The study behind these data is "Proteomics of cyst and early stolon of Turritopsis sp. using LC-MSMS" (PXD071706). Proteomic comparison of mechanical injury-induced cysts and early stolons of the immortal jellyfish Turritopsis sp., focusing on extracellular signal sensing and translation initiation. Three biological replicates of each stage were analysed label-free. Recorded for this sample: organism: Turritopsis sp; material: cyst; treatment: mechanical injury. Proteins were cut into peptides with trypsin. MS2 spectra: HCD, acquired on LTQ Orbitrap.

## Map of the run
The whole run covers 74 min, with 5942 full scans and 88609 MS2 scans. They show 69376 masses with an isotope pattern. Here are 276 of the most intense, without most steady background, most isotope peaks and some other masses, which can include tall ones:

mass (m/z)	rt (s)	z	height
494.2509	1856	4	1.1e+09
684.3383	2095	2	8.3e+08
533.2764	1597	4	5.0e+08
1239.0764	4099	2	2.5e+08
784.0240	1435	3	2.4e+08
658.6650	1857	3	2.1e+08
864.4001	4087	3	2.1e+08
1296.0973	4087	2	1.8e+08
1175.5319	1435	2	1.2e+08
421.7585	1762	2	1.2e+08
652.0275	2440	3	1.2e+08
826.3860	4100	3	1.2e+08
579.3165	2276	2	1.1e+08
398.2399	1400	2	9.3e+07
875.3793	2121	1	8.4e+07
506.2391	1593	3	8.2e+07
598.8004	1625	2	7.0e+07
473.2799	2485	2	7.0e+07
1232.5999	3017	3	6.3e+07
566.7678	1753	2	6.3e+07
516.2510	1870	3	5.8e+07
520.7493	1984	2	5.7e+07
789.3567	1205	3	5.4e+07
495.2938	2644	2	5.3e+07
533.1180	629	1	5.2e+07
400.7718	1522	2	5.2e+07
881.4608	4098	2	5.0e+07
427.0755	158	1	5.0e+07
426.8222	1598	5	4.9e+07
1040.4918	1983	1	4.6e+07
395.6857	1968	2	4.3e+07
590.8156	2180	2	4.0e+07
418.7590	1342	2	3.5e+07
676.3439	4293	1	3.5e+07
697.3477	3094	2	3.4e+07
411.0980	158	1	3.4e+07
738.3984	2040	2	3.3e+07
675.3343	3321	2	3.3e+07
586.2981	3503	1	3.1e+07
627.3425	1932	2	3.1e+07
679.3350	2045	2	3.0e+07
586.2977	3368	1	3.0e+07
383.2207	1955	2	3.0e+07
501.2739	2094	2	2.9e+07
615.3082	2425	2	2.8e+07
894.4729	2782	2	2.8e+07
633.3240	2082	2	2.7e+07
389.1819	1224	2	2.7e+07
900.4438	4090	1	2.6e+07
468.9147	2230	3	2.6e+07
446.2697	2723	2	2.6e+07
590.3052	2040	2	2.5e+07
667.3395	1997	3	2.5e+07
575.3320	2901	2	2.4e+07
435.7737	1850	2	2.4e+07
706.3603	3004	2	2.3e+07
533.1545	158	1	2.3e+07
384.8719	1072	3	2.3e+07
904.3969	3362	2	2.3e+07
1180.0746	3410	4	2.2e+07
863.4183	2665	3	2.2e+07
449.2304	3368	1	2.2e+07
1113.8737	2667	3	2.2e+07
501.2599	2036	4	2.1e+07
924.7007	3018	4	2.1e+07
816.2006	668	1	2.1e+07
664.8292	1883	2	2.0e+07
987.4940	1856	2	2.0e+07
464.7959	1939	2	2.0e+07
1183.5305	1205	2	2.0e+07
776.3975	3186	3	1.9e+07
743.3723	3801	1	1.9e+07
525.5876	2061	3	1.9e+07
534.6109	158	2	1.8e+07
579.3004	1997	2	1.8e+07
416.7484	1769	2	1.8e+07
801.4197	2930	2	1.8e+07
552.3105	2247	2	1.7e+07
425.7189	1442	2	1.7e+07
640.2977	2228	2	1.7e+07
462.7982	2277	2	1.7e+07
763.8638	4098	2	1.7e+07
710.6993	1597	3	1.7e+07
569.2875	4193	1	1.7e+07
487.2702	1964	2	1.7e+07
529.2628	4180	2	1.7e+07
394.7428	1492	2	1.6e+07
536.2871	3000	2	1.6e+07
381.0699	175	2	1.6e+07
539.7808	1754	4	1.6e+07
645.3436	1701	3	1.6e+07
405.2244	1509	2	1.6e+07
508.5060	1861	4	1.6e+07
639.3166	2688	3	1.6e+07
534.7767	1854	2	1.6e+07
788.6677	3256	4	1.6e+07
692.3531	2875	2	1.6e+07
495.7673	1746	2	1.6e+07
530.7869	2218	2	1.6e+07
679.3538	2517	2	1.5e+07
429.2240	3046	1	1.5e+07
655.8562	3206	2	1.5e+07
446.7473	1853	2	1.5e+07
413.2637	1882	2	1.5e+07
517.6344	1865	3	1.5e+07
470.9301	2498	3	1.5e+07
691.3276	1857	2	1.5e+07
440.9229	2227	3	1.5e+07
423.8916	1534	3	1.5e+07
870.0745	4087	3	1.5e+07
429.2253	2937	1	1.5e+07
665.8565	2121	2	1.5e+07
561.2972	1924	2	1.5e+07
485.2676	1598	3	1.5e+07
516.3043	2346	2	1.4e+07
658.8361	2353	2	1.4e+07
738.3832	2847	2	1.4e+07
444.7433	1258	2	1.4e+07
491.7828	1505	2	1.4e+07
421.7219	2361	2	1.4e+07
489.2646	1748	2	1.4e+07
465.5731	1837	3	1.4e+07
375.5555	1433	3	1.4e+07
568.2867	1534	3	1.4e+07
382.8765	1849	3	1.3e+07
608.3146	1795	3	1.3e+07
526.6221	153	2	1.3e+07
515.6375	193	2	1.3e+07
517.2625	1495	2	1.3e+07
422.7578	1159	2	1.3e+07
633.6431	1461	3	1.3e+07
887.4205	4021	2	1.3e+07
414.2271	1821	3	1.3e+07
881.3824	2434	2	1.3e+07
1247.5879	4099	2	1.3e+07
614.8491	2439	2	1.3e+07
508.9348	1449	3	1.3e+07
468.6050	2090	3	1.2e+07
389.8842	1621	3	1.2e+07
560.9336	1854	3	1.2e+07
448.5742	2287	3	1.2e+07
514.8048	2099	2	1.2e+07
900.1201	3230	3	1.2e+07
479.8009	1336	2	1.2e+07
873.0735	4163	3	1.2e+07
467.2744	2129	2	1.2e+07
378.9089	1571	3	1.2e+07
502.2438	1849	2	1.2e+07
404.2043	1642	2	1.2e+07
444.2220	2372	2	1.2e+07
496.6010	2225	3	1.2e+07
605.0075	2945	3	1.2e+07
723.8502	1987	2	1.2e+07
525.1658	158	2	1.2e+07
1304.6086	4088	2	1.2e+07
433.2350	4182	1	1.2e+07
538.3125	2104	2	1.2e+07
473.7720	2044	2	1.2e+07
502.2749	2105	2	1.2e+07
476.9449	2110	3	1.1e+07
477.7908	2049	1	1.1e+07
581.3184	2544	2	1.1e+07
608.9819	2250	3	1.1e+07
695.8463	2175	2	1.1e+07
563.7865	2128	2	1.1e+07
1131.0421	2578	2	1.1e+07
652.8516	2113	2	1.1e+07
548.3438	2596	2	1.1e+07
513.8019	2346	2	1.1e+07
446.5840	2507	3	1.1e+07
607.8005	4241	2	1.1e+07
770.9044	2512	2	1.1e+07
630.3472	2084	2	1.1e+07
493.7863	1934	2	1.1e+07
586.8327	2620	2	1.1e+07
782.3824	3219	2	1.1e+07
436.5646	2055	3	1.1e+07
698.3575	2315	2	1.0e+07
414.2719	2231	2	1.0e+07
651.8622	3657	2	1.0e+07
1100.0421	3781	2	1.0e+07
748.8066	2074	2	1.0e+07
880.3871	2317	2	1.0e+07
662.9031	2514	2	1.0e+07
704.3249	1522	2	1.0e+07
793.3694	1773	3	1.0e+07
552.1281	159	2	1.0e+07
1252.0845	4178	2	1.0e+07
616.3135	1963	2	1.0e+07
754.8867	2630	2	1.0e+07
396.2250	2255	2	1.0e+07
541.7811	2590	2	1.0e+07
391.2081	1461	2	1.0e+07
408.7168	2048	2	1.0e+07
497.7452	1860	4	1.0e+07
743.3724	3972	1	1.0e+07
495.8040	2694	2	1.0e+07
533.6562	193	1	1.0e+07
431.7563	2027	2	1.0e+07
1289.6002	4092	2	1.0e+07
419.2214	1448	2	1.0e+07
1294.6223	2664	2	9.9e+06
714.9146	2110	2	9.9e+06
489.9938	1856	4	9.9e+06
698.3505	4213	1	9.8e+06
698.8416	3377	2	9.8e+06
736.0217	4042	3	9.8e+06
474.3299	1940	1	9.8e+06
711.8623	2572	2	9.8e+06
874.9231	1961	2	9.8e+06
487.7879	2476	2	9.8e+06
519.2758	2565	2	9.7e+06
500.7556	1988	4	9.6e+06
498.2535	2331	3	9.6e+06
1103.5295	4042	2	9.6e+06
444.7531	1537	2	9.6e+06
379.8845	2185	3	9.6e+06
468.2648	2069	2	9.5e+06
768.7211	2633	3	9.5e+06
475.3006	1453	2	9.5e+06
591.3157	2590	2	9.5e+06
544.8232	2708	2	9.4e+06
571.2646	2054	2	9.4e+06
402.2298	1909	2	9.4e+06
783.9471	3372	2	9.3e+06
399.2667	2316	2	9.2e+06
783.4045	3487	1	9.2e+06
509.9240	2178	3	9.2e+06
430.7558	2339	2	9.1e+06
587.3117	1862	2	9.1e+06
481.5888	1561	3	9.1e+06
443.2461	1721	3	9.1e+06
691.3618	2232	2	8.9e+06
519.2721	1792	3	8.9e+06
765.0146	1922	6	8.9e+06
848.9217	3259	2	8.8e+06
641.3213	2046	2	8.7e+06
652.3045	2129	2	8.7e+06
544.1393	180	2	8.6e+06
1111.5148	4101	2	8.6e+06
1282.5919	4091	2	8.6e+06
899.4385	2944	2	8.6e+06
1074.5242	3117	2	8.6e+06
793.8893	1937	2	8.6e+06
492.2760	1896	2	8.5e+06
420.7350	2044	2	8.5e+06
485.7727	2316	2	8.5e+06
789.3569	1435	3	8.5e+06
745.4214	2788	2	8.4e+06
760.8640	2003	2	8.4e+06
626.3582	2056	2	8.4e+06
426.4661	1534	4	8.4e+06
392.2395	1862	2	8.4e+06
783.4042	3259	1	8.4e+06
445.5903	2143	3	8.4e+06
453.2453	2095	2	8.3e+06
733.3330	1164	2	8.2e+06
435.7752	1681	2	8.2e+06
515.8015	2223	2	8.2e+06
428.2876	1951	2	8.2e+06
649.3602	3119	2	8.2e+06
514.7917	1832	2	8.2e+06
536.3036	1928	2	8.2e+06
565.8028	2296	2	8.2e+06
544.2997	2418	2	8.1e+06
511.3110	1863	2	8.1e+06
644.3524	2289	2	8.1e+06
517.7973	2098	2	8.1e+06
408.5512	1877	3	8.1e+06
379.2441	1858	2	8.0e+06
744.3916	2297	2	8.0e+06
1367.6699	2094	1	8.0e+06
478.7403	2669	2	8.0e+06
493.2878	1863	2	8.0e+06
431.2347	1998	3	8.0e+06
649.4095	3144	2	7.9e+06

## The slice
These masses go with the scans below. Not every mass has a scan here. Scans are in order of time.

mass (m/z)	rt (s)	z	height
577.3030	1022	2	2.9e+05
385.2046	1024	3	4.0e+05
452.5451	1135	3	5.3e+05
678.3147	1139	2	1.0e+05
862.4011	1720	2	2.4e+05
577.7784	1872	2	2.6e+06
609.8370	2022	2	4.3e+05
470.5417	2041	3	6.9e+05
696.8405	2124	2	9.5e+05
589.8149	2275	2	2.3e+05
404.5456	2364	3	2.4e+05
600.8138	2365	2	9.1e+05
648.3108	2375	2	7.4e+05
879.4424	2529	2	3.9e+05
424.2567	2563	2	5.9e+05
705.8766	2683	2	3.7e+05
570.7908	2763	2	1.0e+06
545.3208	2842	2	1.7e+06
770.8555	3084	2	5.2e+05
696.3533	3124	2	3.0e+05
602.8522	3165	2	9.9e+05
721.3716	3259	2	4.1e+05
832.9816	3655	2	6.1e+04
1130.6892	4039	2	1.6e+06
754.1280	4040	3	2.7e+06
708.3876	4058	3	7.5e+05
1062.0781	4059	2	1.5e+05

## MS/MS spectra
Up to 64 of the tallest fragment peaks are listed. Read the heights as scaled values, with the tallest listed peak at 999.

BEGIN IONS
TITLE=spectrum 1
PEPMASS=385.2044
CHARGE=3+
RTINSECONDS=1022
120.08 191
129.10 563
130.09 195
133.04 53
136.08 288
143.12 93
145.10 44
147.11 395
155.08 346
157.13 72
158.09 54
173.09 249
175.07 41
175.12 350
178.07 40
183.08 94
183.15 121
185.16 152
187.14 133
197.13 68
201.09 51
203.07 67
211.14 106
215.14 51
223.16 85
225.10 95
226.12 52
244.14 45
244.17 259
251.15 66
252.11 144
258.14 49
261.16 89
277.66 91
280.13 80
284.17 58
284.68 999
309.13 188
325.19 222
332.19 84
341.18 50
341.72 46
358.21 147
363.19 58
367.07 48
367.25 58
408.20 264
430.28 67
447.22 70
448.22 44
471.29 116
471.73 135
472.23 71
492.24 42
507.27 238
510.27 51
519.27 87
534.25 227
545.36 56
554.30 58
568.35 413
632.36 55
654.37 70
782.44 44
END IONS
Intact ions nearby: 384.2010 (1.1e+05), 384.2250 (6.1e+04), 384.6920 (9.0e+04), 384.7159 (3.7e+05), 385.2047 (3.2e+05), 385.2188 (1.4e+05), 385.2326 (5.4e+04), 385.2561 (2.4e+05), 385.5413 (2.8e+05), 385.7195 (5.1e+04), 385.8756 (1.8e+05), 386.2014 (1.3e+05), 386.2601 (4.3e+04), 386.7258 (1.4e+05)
Ion assignments:
m/z 129.10: y1-H2O
m/z 147.11: y1
m/z 408.20: b4
m/z 507.27: b5
m/z 534.25: y5
m/z 130.09: y1-NH3
m/z 309.13: b3
m/z 252.11: b2
m/z 261.16: y2
m/z 332.19: y3
m/z 447.22: y4
First choice: NHGVVLSDANK
Probability correct: 99%

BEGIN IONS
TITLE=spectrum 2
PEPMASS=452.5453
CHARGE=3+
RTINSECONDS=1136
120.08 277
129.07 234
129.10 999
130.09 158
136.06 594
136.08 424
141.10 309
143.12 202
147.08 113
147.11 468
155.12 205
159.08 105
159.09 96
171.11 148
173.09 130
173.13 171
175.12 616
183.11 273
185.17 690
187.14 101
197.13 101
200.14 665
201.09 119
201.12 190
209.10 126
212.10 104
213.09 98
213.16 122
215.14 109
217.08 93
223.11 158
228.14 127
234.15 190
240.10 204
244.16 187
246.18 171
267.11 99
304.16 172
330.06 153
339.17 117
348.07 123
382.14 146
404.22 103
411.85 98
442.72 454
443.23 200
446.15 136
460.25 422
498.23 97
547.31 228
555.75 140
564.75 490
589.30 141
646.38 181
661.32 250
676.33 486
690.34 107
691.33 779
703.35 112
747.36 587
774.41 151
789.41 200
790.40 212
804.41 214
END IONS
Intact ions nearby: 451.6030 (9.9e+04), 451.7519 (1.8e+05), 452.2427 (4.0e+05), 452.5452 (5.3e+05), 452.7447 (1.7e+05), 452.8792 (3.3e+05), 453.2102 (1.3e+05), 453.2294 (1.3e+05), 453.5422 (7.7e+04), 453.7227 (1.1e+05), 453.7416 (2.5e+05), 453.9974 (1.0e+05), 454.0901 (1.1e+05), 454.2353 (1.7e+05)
Ion assignments:
m/z 200.14: a2
m/z 175.12: y1
m/z 747.36: y7
m/z 564.75: y10++
m/z 676.33: y6
m/z 442.72: y8++
m/z 460.25: y4
m/z 443.23: y4-NH3
m/z 304.16: y2
m/z 382.14: int DEH
m/z 589.30: y5
m/z 555.75: y10-H2O++
m/z 228.14: b2
m/z 498.23: y9-H2O++
First choice: NIDEHASEGVER
Probability correct: 99%

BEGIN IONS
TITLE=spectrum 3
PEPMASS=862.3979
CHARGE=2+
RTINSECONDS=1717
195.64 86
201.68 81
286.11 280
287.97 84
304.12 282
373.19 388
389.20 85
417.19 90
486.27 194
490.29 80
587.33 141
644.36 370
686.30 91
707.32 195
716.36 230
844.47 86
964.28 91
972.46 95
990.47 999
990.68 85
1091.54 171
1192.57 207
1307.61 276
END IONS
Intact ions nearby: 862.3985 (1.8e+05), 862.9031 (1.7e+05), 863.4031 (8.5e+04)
Ion assignments:
m/z 990.47: y10
m/z 304.12: b3
m/z 286.11: b3-H2O
m/z 1307.61: y13
m/z 1192.57: y12
m/z 707.32: y7
m/z 1091.54: y11
m/z 972.46: y10-H2O
m/z 417.19: b4
First choice: SSEIDTTPSVGTDESAK
Probability correct: 90%

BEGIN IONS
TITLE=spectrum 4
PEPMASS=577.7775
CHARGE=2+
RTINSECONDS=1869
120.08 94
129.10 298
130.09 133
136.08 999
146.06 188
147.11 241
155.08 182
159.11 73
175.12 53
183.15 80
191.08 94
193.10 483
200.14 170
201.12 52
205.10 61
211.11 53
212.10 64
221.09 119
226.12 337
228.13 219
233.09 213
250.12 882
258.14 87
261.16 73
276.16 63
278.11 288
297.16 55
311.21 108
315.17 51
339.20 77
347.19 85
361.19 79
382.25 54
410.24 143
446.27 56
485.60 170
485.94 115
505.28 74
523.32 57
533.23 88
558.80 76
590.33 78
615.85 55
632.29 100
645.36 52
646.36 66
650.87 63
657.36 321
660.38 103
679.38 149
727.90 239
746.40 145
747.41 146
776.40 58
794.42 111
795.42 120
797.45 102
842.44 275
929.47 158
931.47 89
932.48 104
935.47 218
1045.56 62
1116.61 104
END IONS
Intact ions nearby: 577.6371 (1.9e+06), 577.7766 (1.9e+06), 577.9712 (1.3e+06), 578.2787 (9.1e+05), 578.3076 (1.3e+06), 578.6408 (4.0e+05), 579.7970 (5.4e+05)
Ion assignments:
m/z 136.08: imm. Y
m/z 250.12: a3
m/z 193.10: a2
m/z 129.10: y1-H2O
m/z 278.11: b3
m/z 147.11: y1
m/z 746.40: y7
m/z 130.09: y1-NH3
m/z 221.09: b2
m/z 261.16: y2
m/z 645.36: y6
m/z 315.17: y3-NH3
First choice: GYGMTAELANK
Probability correct: 99%

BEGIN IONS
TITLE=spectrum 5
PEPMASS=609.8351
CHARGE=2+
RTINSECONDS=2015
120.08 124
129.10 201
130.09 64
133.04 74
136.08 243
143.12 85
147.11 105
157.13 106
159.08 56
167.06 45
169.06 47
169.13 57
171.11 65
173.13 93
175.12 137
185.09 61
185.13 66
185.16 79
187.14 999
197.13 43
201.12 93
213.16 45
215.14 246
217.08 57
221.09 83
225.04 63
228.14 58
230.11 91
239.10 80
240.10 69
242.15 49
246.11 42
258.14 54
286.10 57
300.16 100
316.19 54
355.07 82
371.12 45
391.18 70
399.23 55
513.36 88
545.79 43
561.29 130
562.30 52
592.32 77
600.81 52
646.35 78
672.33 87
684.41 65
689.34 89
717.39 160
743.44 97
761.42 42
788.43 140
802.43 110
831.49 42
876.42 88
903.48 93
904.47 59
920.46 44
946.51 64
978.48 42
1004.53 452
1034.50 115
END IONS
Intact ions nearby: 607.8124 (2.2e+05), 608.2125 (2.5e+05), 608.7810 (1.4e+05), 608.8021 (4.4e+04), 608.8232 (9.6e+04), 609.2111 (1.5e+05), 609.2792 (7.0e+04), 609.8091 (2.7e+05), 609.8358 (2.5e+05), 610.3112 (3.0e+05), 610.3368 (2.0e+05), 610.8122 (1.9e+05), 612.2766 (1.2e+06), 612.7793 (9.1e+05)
Ion assignments:
m/z 187.14: a2
m/z 1004.53: y9
m/z 215.14: b2
m/z 129.10: y1-H2O
m/z 561.29: y5
m/z 802.43: y7
m/z 147.11: y1
m/z 903.48: y8
m/z 689.34: y6
m/z 672.33: y6-NH3
m/z 143.12: int GI-CO
m/z 391.18: y3
m/z 171.11: int GI
m/z 130.09: y1-NH3
m/z 399.23: b4-H2O
m/z 316.19: b3
m/z 258.14: y2-H2O
m/z 242.15: int LQ
m/z 197.13: b2-H2O
First choice: TITTLQGIDEK
Probability correct: 99%

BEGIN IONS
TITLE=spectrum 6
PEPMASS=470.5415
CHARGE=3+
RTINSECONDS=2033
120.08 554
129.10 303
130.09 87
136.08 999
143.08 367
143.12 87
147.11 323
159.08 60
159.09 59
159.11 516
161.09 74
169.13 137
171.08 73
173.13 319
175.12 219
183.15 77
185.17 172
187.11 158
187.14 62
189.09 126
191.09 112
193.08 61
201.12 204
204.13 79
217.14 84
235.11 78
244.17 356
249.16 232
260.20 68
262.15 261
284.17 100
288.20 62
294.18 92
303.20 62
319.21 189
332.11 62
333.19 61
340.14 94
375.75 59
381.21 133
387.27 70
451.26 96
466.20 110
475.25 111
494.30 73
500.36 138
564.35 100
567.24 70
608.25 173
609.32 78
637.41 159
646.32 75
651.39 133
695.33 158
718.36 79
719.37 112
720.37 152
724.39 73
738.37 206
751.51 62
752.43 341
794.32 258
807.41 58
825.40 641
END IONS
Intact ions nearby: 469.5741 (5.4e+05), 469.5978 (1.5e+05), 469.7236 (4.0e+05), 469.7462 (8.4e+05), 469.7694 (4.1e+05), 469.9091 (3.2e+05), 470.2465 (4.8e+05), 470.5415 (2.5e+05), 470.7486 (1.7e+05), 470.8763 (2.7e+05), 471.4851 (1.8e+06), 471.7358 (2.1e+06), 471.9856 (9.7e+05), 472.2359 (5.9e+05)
Ion assignments:
m/z 136.08: imm. Y
m/z 262.15: y2
m/z 794.32: y6
m/z 249.16: a2
m/z 175.12: y1
m/z 608.25: y5
m/z 466.20: y7++
m/z 340.14: int AMH
m/z 567.24: y9++
m/z 159.09: imm. W
First choice: IYAMHWAC(cam)DSR
Probability correct: 99%

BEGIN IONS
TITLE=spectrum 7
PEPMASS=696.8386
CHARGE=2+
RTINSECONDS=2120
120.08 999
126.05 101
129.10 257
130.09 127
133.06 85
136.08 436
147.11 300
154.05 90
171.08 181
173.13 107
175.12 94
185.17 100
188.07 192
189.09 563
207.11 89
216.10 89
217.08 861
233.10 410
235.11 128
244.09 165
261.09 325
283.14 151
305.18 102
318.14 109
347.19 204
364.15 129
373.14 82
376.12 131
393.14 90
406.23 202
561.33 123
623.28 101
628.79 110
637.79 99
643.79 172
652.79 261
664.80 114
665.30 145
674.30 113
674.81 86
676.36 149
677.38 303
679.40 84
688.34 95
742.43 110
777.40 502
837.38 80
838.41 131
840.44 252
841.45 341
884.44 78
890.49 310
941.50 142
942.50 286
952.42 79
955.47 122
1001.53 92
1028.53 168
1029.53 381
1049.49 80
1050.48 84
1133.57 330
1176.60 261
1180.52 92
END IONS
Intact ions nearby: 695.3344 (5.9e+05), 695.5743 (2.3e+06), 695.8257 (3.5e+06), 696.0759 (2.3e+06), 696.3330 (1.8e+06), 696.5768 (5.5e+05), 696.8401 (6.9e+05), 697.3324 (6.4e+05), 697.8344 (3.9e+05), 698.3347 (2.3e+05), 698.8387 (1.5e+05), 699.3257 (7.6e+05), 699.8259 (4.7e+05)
Ion assignments:
m/z 120.08: imm. F
m/z 217.08: b2
m/z 189.09: a2
m/z 136.08: imm. Y
m/z 1029.53: y10 isotope
m/z 841.45: y8 isotope
m/z 677.38: y7
m/z 147.11: y1
m/z 942.50: y9 isotope
m/z 129.10: y1-H2O
m/z 840.44: y8
m/z 406.23: y4
m/z 1028.53: y10
m/z 941.50: y9
m/z 364.15: b3
m/z 130.09: y1-NH3
m/z 305.18: y3
First choice: SEFSTYGTITSAK as its M+1 isotope
Probability correct: 99%

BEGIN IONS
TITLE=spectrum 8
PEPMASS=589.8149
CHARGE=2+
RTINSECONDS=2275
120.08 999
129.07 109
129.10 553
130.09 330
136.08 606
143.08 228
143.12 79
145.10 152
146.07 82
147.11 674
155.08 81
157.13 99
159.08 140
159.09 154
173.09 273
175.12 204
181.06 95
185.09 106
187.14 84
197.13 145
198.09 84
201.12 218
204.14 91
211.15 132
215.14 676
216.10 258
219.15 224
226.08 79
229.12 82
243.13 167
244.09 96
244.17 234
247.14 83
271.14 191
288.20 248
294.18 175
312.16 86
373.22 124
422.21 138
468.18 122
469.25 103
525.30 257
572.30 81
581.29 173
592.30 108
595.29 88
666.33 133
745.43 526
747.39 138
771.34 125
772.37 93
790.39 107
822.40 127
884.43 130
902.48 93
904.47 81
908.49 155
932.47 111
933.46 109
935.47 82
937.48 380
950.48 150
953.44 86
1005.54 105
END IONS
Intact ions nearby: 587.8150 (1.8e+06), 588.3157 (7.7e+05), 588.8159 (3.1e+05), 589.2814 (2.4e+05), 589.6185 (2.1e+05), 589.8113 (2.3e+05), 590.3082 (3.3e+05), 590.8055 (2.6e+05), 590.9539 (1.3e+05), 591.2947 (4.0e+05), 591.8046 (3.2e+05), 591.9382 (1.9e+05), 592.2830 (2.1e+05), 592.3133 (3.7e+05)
Ion assignments:
m/z 147.11: y1
m/z 136.08: imm. Y
m/z 129.10: y1-H2O
m/z 745.43: y7
m/z 130.09: y1-NH3
m/z 143.08: b2
m/z 271.14: b3
m/z 581.29: p-NH3++
m/z 908.49: y8
m/z 422.21: y4
m/z 373.22: y7++
m/z 204.14: y2
First choice: AAQYPLIMSGK
Probability correct: 98%

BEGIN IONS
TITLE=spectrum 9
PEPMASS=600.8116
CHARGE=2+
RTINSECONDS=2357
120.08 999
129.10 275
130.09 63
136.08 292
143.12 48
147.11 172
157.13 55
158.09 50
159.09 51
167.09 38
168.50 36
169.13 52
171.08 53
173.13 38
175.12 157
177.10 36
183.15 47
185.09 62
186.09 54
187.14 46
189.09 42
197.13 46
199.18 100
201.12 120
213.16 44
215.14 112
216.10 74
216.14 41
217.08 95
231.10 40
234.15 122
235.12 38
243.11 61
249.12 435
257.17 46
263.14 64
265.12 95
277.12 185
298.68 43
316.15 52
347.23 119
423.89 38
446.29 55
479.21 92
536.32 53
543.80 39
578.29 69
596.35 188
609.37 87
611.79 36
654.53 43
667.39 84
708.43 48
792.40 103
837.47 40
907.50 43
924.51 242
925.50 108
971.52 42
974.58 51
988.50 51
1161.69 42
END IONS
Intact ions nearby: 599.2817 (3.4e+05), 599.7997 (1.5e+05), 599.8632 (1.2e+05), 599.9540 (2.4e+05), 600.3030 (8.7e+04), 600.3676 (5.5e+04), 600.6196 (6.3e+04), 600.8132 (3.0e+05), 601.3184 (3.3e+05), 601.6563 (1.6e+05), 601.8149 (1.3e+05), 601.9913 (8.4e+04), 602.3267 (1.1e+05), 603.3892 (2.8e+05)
Ion assignments:
m/z 120.08: imm. F
m/z 249.12: a2
m/z 136.08: imm. Y
m/z 129.10: y1-H2O
m/z 924.51: y8
m/z 277.12: b2
m/z 147.11: y1
m/z 234.15: y2
m/z 201.12: int LS
m/z 347.23: y3
m/z 217.08: int ES
m/z 479.21: int SEVY
m/z 609.37: y5
m/z 263.14: int VY
m/z 130.09: y1-NH3
m/z 446.29: y4
m/z 708.43: y6
m/z 213.16: int VL
m/z 189.09: int ES-CO
m/z 216.14: y2-H2O
m/z 837.47: y7
m/z 173.13: int LS-CO
First choice: FESEVYVLSK
Probability correct: 99%

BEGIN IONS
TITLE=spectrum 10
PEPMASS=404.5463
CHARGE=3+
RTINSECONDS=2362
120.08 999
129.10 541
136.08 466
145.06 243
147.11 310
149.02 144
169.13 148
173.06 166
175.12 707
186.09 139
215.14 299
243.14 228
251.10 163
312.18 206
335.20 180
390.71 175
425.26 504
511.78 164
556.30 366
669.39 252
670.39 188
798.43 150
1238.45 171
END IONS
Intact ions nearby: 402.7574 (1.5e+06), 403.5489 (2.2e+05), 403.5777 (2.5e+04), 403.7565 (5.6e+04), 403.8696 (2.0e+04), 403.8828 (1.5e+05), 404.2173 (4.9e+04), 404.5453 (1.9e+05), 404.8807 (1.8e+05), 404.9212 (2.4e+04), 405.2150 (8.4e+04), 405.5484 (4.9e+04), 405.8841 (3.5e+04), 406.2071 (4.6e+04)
Ion assignments:
m/z 175.12: y1
m/z 425.26: y3
m/z 556.30: y4
m/z 215.14: int IE-CO
m/z 669.39: y5
m/z 145.06: a2
m/z 243.14: int IE
m/z 312.18: y2
m/z 335.20: y5++
m/z 390.71: y6-H2O++
m/z 173.06: b2
m/z 511.78: y8-NH3++
m/z 798.43: y6
m/z 186.09: int GQ
First choice: DGQIELMIHR
Probability correct: 99%

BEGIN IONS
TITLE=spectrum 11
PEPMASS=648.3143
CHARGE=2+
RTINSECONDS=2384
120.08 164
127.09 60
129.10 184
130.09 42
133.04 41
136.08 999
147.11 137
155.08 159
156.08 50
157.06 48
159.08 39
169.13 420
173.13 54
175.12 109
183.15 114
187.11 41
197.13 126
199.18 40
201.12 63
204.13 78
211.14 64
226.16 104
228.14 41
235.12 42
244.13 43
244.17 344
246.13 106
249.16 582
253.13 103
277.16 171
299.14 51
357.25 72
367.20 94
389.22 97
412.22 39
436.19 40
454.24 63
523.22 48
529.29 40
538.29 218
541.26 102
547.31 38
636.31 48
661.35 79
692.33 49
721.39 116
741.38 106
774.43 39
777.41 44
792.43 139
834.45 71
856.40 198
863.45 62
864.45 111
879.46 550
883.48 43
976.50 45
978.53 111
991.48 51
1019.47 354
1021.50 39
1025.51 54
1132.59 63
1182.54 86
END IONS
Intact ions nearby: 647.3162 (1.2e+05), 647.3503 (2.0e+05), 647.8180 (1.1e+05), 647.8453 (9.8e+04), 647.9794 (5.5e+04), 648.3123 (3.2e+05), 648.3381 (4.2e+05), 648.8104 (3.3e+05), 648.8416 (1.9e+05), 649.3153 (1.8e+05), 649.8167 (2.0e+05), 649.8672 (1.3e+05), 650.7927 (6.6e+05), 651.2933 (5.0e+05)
Ion assignments:
m/z 136.08: imm. Y
m/z 249.16: a2
m/z 1019.47: y9
m/z 856.40: y8
m/z 129.10: y1-H2O
m/z 277.16: b2
m/z 147.11: y1
m/z 741.38: y7
m/z 541.26: y5
m/z 367.20: y3
m/z 1182.54: y10
m/z 204.13: y2
m/z 130.09: y1-NH3
m/z 187.11: y2-NH3
m/z 412.22: a3
First choice: LYYDSLSSYGK
Probability correct: 99%

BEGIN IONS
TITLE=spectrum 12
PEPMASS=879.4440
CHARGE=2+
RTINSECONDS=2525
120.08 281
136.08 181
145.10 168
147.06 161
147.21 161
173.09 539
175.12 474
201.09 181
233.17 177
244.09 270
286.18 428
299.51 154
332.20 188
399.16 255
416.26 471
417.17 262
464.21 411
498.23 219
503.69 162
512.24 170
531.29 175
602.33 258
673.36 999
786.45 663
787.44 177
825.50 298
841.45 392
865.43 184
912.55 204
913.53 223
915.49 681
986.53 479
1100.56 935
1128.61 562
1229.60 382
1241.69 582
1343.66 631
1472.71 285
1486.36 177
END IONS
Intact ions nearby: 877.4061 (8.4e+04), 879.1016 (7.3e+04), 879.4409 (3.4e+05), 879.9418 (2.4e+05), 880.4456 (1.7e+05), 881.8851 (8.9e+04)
Ion assignments:
m/z 673.36: y6
m/z 1100.56: y10
m/z 915.49: y8
m/z 786.45: y7
m/z 1343.66: y12
m/z 173.09: b2
m/z 986.53: y9
m/z 175.12: y1
m/z 416.26: y3
m/z 286.18: b3
m/z 1229.60: y11
m/z 1472.71: y13
m/z 244.09: int EN
m/z 602.33: y5
m/z 201.09: int AE
m/z 531.29: y4
m/z 512.24: b5-NH3
m/z 145.10: a2
First choice: TALENENAEIAADLQR
Probability correct: 99%

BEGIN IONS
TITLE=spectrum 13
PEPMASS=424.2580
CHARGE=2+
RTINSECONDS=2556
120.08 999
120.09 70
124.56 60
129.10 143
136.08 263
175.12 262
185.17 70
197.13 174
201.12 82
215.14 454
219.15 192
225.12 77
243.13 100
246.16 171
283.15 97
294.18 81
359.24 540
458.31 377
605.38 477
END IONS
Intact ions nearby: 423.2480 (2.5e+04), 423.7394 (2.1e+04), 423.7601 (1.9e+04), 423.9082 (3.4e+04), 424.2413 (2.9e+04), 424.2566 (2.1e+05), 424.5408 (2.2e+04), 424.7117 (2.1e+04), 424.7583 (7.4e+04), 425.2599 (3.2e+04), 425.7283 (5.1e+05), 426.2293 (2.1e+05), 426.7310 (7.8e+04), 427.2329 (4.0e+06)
Ion assignments:
m/z 120.08: imm. F
m/z 359.24: y3
m/z 605.38: y5
m/z 215.14: a2
m/z 458.31: y4
m/z 175.12: y1
m/z 246.16: y2
m/z 243.13: b2
m/z 225.12: b2-H2O
First choice: ELFVLAR
Probability correct: 99%

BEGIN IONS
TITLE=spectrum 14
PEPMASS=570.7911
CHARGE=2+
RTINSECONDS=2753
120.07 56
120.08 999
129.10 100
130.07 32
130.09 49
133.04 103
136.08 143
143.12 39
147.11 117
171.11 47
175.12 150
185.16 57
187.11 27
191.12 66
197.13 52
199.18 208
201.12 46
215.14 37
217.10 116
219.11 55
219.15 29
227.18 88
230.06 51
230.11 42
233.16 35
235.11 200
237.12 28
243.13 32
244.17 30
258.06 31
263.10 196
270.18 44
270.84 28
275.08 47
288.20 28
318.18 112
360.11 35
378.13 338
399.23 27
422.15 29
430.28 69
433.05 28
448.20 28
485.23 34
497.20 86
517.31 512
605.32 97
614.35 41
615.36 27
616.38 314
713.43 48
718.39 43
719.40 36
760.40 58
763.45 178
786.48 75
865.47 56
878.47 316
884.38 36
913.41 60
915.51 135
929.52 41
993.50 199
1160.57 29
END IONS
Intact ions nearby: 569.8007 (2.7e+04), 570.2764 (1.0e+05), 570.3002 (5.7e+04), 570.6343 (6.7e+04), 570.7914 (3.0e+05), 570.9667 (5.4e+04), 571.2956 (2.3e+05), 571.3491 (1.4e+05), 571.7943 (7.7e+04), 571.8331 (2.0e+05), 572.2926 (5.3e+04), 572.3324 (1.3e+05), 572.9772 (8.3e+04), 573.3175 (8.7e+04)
Ion assignments:
m/z 120.08: imm. F
m/z 517.31: y5
m/z 378.13: b3
m/z 878.47: y8
m/z 616.38: y6
m/z 235.11: a2
m/z 993.50: y9
m/z 263.10: b2
m/z 763.45: y7
m/z 175.12: y1
m/z 430.28: y4
m/z 230.11: int SAA
m/z 288.20: y2
m/z 187.11: int VS
First choice: FDDFVSAAIR
Probability correct: 99%

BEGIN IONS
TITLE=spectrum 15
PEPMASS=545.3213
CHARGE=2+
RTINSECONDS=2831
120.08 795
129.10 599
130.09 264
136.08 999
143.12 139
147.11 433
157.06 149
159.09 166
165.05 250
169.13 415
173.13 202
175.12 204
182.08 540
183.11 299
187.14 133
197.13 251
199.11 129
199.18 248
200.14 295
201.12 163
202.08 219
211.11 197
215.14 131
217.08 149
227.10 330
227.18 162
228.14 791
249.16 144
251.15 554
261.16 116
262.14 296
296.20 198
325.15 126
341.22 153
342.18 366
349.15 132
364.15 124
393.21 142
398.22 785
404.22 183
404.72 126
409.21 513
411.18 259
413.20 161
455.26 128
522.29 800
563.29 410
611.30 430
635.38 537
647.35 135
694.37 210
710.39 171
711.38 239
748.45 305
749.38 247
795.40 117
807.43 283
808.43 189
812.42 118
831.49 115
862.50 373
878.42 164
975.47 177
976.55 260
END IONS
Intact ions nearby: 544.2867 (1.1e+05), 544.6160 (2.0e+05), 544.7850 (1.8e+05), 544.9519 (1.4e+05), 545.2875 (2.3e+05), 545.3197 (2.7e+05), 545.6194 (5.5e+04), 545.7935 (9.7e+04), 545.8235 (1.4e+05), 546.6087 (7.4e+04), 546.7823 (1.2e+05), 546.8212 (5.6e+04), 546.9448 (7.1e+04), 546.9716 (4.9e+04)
Ion assignments:
m/z 522.29: y4
m/z 120.08: imm. F
m/z 228.14: b2
m/z 129.10: y1-H2O
m/z 635.38: y5
m/z 409.21: y3
m/z 147.11: y1
m/z 862.50: y7
m/z 342.18: b3
m/z 748.45: y6
m/z 262.14: y2
m/z 200.14: a2
m/z 130.09: y1-NH3
m/z 976.55: y8
m/z 211.11: b2-NH3
m/z 341.22: int NLI
m/z 455.26: b4
m/z 325.15: b3-NH3
First choice: LNNLILFDK
Probability correct: 99%

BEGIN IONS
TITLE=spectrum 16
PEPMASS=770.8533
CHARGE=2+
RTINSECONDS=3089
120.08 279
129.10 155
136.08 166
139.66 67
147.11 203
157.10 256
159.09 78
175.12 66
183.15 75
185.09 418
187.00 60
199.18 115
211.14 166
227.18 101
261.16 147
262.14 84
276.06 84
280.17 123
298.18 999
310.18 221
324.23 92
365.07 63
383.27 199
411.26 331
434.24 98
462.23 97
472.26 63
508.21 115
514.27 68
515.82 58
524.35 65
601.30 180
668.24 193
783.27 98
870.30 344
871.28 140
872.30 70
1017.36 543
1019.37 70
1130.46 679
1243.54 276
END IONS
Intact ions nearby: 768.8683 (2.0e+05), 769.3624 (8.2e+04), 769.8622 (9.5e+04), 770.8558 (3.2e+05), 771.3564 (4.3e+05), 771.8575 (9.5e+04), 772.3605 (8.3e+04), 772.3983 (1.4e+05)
Ion assignments: -
First choice: no confident match

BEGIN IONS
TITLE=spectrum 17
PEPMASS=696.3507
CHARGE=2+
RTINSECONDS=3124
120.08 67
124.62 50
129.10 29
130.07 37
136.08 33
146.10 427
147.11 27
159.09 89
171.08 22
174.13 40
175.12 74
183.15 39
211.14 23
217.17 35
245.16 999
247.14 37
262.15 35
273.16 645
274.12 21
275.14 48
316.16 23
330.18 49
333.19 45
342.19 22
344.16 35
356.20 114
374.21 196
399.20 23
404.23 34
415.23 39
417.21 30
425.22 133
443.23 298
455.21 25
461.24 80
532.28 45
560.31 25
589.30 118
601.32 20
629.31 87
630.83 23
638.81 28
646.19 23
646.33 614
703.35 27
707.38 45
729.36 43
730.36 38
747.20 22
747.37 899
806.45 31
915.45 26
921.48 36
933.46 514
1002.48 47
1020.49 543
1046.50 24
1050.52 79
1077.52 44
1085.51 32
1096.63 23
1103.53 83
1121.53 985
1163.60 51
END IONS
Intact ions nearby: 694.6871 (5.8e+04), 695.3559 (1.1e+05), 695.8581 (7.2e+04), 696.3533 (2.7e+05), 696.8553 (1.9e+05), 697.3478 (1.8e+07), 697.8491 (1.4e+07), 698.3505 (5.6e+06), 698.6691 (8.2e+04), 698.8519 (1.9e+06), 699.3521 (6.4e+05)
Ion assignments:
m/z 461.24: y8++
m/z 1050.52: y9
m/z 175.12: y1
m/z 120.08: imm. F
m/z 1163.60: y10
m/z 707.38: y6
m/z 921.48: y8
m/z 806.45: y7
m/z 560.31: y5
m/z 630.83: y11++
m/z 342.19: b3
First choice: MPIEDVFSIQGR
Probability correct: 75%

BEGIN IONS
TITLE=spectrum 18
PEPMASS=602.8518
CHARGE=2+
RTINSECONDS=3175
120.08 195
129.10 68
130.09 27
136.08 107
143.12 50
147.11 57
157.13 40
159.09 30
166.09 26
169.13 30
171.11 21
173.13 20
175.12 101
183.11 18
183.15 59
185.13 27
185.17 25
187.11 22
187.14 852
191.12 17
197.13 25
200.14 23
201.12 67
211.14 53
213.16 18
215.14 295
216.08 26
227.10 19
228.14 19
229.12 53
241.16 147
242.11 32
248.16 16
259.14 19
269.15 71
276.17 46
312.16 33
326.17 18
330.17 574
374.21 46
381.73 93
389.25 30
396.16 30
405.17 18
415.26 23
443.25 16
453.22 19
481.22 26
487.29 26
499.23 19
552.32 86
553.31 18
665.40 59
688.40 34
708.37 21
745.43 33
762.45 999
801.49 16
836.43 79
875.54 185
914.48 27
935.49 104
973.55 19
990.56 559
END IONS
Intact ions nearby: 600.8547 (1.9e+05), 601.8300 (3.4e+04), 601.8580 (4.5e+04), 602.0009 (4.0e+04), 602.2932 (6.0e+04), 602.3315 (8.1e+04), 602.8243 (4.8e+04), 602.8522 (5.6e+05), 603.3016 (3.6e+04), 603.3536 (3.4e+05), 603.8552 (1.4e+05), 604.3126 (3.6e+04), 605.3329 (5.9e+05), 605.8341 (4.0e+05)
Ion assignments:
m/z 762.45: y6
m/z 187.14: a2
m/z 330.17: b3
m/z 990.56: y8
m/z 215.14: b2
m/z 875.54: y7
m/z 136.08: imm. Y
m/z 175.12: y1
m/z 381.73: y6++
m/z 552.32: y4
m/z 201.12: int LD-CO
m/z 183.15: int LP-CO
m/z 665.40: y5
m/z 211.14: int LP
m/z 229.12: int LD
m/z 374.21: int PIY
m/z 276.17: y2
m/z 312.16: b3-H2O
m/z 745.43: y6-NH3
m/z 389.25: y3
m/z 487.29: int LPIY
m/z 197.13: b2-H2O
m/z 415.26: a4
m/z 973.55: y8-NH3
m/z 259.14: y2-NH3
m/z 326.17: int DLP
m/z 443.25: b4
First choice: TLDLPIYITR
Probability correct: 99%

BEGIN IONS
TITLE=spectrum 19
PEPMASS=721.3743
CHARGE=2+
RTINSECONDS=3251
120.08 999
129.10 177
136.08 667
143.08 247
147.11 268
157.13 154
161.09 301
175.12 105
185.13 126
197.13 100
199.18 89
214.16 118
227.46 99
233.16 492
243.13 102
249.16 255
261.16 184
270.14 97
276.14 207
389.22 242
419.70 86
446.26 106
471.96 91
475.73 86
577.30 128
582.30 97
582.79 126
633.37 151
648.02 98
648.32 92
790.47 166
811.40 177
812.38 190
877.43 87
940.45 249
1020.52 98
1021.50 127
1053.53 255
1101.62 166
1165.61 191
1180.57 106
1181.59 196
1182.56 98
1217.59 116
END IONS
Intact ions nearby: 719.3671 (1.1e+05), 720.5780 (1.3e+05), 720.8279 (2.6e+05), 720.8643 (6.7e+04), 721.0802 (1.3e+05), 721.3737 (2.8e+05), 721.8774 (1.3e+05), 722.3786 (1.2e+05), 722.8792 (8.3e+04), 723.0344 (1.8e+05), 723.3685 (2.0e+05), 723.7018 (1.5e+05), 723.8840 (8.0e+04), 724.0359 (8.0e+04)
Ion assignments:
m/z 120.08: imm. F
m/z 136.08: imm. Y
m/z 233.16: a2
m/z 147.11: y1
m/z 1053.53: y9
m/z 940.45: y8
m/z 389.22: b3
m/z 276.14: int FQ
m/z 1181.59: y10
m/z 261.16: b2
m/z 811.40: y7
m/z 129.10: y1-H2O
m/z 577.30: y5
m/z 582.79: y10-NH3++
m/z 446.26: y4
m/z 243.13: int IE
m/z 582.30: y10-H2O++
First choice: IFQIEYAMEAVK
Probability correct: 99%

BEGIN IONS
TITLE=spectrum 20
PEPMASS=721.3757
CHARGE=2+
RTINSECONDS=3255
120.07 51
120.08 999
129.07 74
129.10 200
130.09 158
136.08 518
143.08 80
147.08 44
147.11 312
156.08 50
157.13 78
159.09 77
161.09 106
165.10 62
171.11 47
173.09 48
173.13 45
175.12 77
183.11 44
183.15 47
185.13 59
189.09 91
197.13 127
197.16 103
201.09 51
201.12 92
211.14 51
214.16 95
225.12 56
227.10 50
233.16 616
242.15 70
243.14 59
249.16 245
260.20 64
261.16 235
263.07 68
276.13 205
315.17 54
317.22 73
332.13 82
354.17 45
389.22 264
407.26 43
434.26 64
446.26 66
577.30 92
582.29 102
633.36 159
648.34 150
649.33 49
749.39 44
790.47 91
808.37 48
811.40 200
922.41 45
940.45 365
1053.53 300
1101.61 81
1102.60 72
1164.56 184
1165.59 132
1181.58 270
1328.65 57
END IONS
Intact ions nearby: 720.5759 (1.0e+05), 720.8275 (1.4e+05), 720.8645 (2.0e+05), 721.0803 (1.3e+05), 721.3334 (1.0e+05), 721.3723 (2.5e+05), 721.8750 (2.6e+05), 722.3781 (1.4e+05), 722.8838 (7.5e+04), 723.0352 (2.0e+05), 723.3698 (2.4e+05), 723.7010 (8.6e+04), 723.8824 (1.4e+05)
Same precursor as scan 19 and at about the same time. The peaks in common include that scan's b3, y1, y4, y5, y7, y8, y9 and y10.
Ion assignments:
m/z 120.08: imm. F
m/z 233.16: a2
m/z 136.08: imm. Y
m/z 940.45: y8
m/z 147.11: y1
m/z 1053.53: y9
m/z 1181.58: y10
m/z 389.22: b3
m/z 261.16: b2
m/z 276.13: int FQ
m/z 129.10: y1-H2O
m/z 811.40: y7
m/z 1164.56: y10-NH3
m/z 130.09: y1-NH3
m/z 648.34: y6
m/z 582.29: y10-H2O++
m/z 214.16: int QI-CO
m/z 577.30: y5
m/z 332.13: int AME
m/z 317.22: y3
m/z 242.15: int QI
m/z 446.26: y4
m/z 243.14: int IE
m/z 1328.65: y11
m/z 225.12: int IE-H2O
m/z 201.09: int EA
m/z 173.09: int EA-CO
m/z 171.11: int AV
First choice: IFQIEYAMEAVK
Probability correct: 99%

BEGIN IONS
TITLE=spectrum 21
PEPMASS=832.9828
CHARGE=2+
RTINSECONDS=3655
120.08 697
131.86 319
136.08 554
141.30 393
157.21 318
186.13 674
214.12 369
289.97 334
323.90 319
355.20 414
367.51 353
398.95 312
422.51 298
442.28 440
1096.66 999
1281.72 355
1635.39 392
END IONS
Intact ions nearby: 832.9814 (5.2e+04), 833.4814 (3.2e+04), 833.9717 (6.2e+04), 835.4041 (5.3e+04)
Ion assignments:
m/z 1096.66: y10
m/z 186.13: a2
m/z 442.28: y4
m/z 214.12: b2
m/z 1281.72: y12
First choice: NVLGANPLVMTLPIGR
Probability correct: 80%

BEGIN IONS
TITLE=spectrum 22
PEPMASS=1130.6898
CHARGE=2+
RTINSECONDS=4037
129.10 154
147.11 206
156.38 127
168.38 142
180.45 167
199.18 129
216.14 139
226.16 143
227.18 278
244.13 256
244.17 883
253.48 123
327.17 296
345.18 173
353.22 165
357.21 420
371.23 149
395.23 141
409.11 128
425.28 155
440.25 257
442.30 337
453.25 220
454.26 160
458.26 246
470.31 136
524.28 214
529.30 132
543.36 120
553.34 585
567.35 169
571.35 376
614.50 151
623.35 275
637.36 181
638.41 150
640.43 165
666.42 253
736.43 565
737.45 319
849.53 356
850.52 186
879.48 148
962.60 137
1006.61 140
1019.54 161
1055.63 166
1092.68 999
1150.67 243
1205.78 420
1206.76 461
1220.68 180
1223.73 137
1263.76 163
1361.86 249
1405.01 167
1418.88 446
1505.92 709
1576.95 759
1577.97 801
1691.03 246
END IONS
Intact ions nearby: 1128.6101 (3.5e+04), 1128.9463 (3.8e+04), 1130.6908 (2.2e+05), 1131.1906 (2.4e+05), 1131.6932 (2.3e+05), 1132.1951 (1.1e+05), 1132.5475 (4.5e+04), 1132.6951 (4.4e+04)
Ion assignments:
m/z 1092.68: y10
m/z 244.17: y2
m/z 1577.97: y16 isotope
m/z 1576.95: y16
m/z 1505.92: y15
m/z 553.34: b6-H2O
m/z 1418.88: y14
m/z 357.21: int LSGV
m/z 1205.78: y11
m/z 571.35: b6
m/z 737.45: b8-H2O
m/z 227.18: b2
m/z 623.35: int PNIQAV
m/z 244.13: int SGV
m/z 666.42: b7-H2O
m/z 1361.86: y13
m/z 1150.67: b13-H2O
m/z 453.25: int PNIQ
m/z 524.28: int PNIQA
m/z 147.11: y1
m/z 345.18: int SGVT
m/z 1055.63: b12
m/z 353.22: b4-H2O
m/z 640.43: y6
m/z 129.10: y1-H2O
m/z 371.23: b4
m/z 226.16: y2-H2O
m/z 199.18: a2
First choice: LLSGVTIASGGVLPNIQAVLLPK
Probability correct: 99%

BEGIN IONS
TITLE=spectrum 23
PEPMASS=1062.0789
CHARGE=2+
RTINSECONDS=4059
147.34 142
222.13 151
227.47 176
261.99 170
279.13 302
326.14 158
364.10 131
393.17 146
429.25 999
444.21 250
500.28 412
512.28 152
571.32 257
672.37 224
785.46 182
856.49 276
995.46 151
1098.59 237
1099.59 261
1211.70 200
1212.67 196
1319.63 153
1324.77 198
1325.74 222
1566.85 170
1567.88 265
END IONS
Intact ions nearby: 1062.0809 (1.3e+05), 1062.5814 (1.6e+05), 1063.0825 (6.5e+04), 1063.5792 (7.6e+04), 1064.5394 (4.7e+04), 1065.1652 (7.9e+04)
Ion assignments:
m/z 429.25: y4
m/z 500.28: y5
m/z 856.49: y9
m/z 1099.59: y11 isotope
m/z 571.32: y6
m/z 444.21: b5
m/z 1098.59: y11
m/z 672.37: y7
m/z 1324.77: y13
m/z 785.46: y8
m/z 1566.85: y15
First choice: GVTDAINQLLNQALTAAPGQK
Probability correct: 99%

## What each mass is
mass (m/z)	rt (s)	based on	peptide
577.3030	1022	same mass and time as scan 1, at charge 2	NHGVVLSDANK
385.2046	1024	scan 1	NHGVVLSDANK
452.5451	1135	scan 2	NIDEHASEGVER
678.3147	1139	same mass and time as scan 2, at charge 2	NIDEHASEGVER
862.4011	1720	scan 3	SSEIDTTPSVGTDESAK
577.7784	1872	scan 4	GYGMTAELANK
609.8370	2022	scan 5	TITTLQGIDEK
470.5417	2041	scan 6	IYAMHWAC(cam)DSR
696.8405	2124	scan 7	SEFSTYGTITSAK as its M+1 isotope
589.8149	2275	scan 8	AAQYPLIMSGK
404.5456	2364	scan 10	DGQIELMIHR
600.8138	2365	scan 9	FESEVYVLSK
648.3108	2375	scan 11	LYYDSLSSYGK
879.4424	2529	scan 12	TALENENAEIAADLQR
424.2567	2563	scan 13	ELFVLAR
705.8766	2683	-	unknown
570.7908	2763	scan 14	FDDFVSAAIR
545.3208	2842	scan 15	LNNLILFDK
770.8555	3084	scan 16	unknown
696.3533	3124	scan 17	MPIEDVFSIQGR (uncertain)
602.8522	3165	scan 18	TLDLPIYITR
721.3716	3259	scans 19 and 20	IFQIEYAMEAVK
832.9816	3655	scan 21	NVLGANPLVMTLPIGR (uncertain)
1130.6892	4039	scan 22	LLSGVTIASGGVLPNIQAVLLPK
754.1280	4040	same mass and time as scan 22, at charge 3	LLSGVTIASGGVLPNIQAVLLPK
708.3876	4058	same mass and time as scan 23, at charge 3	GVTDAINQLLNQALTAAPGQK
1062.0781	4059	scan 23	GVTDAINQLLNQALTAAPGQK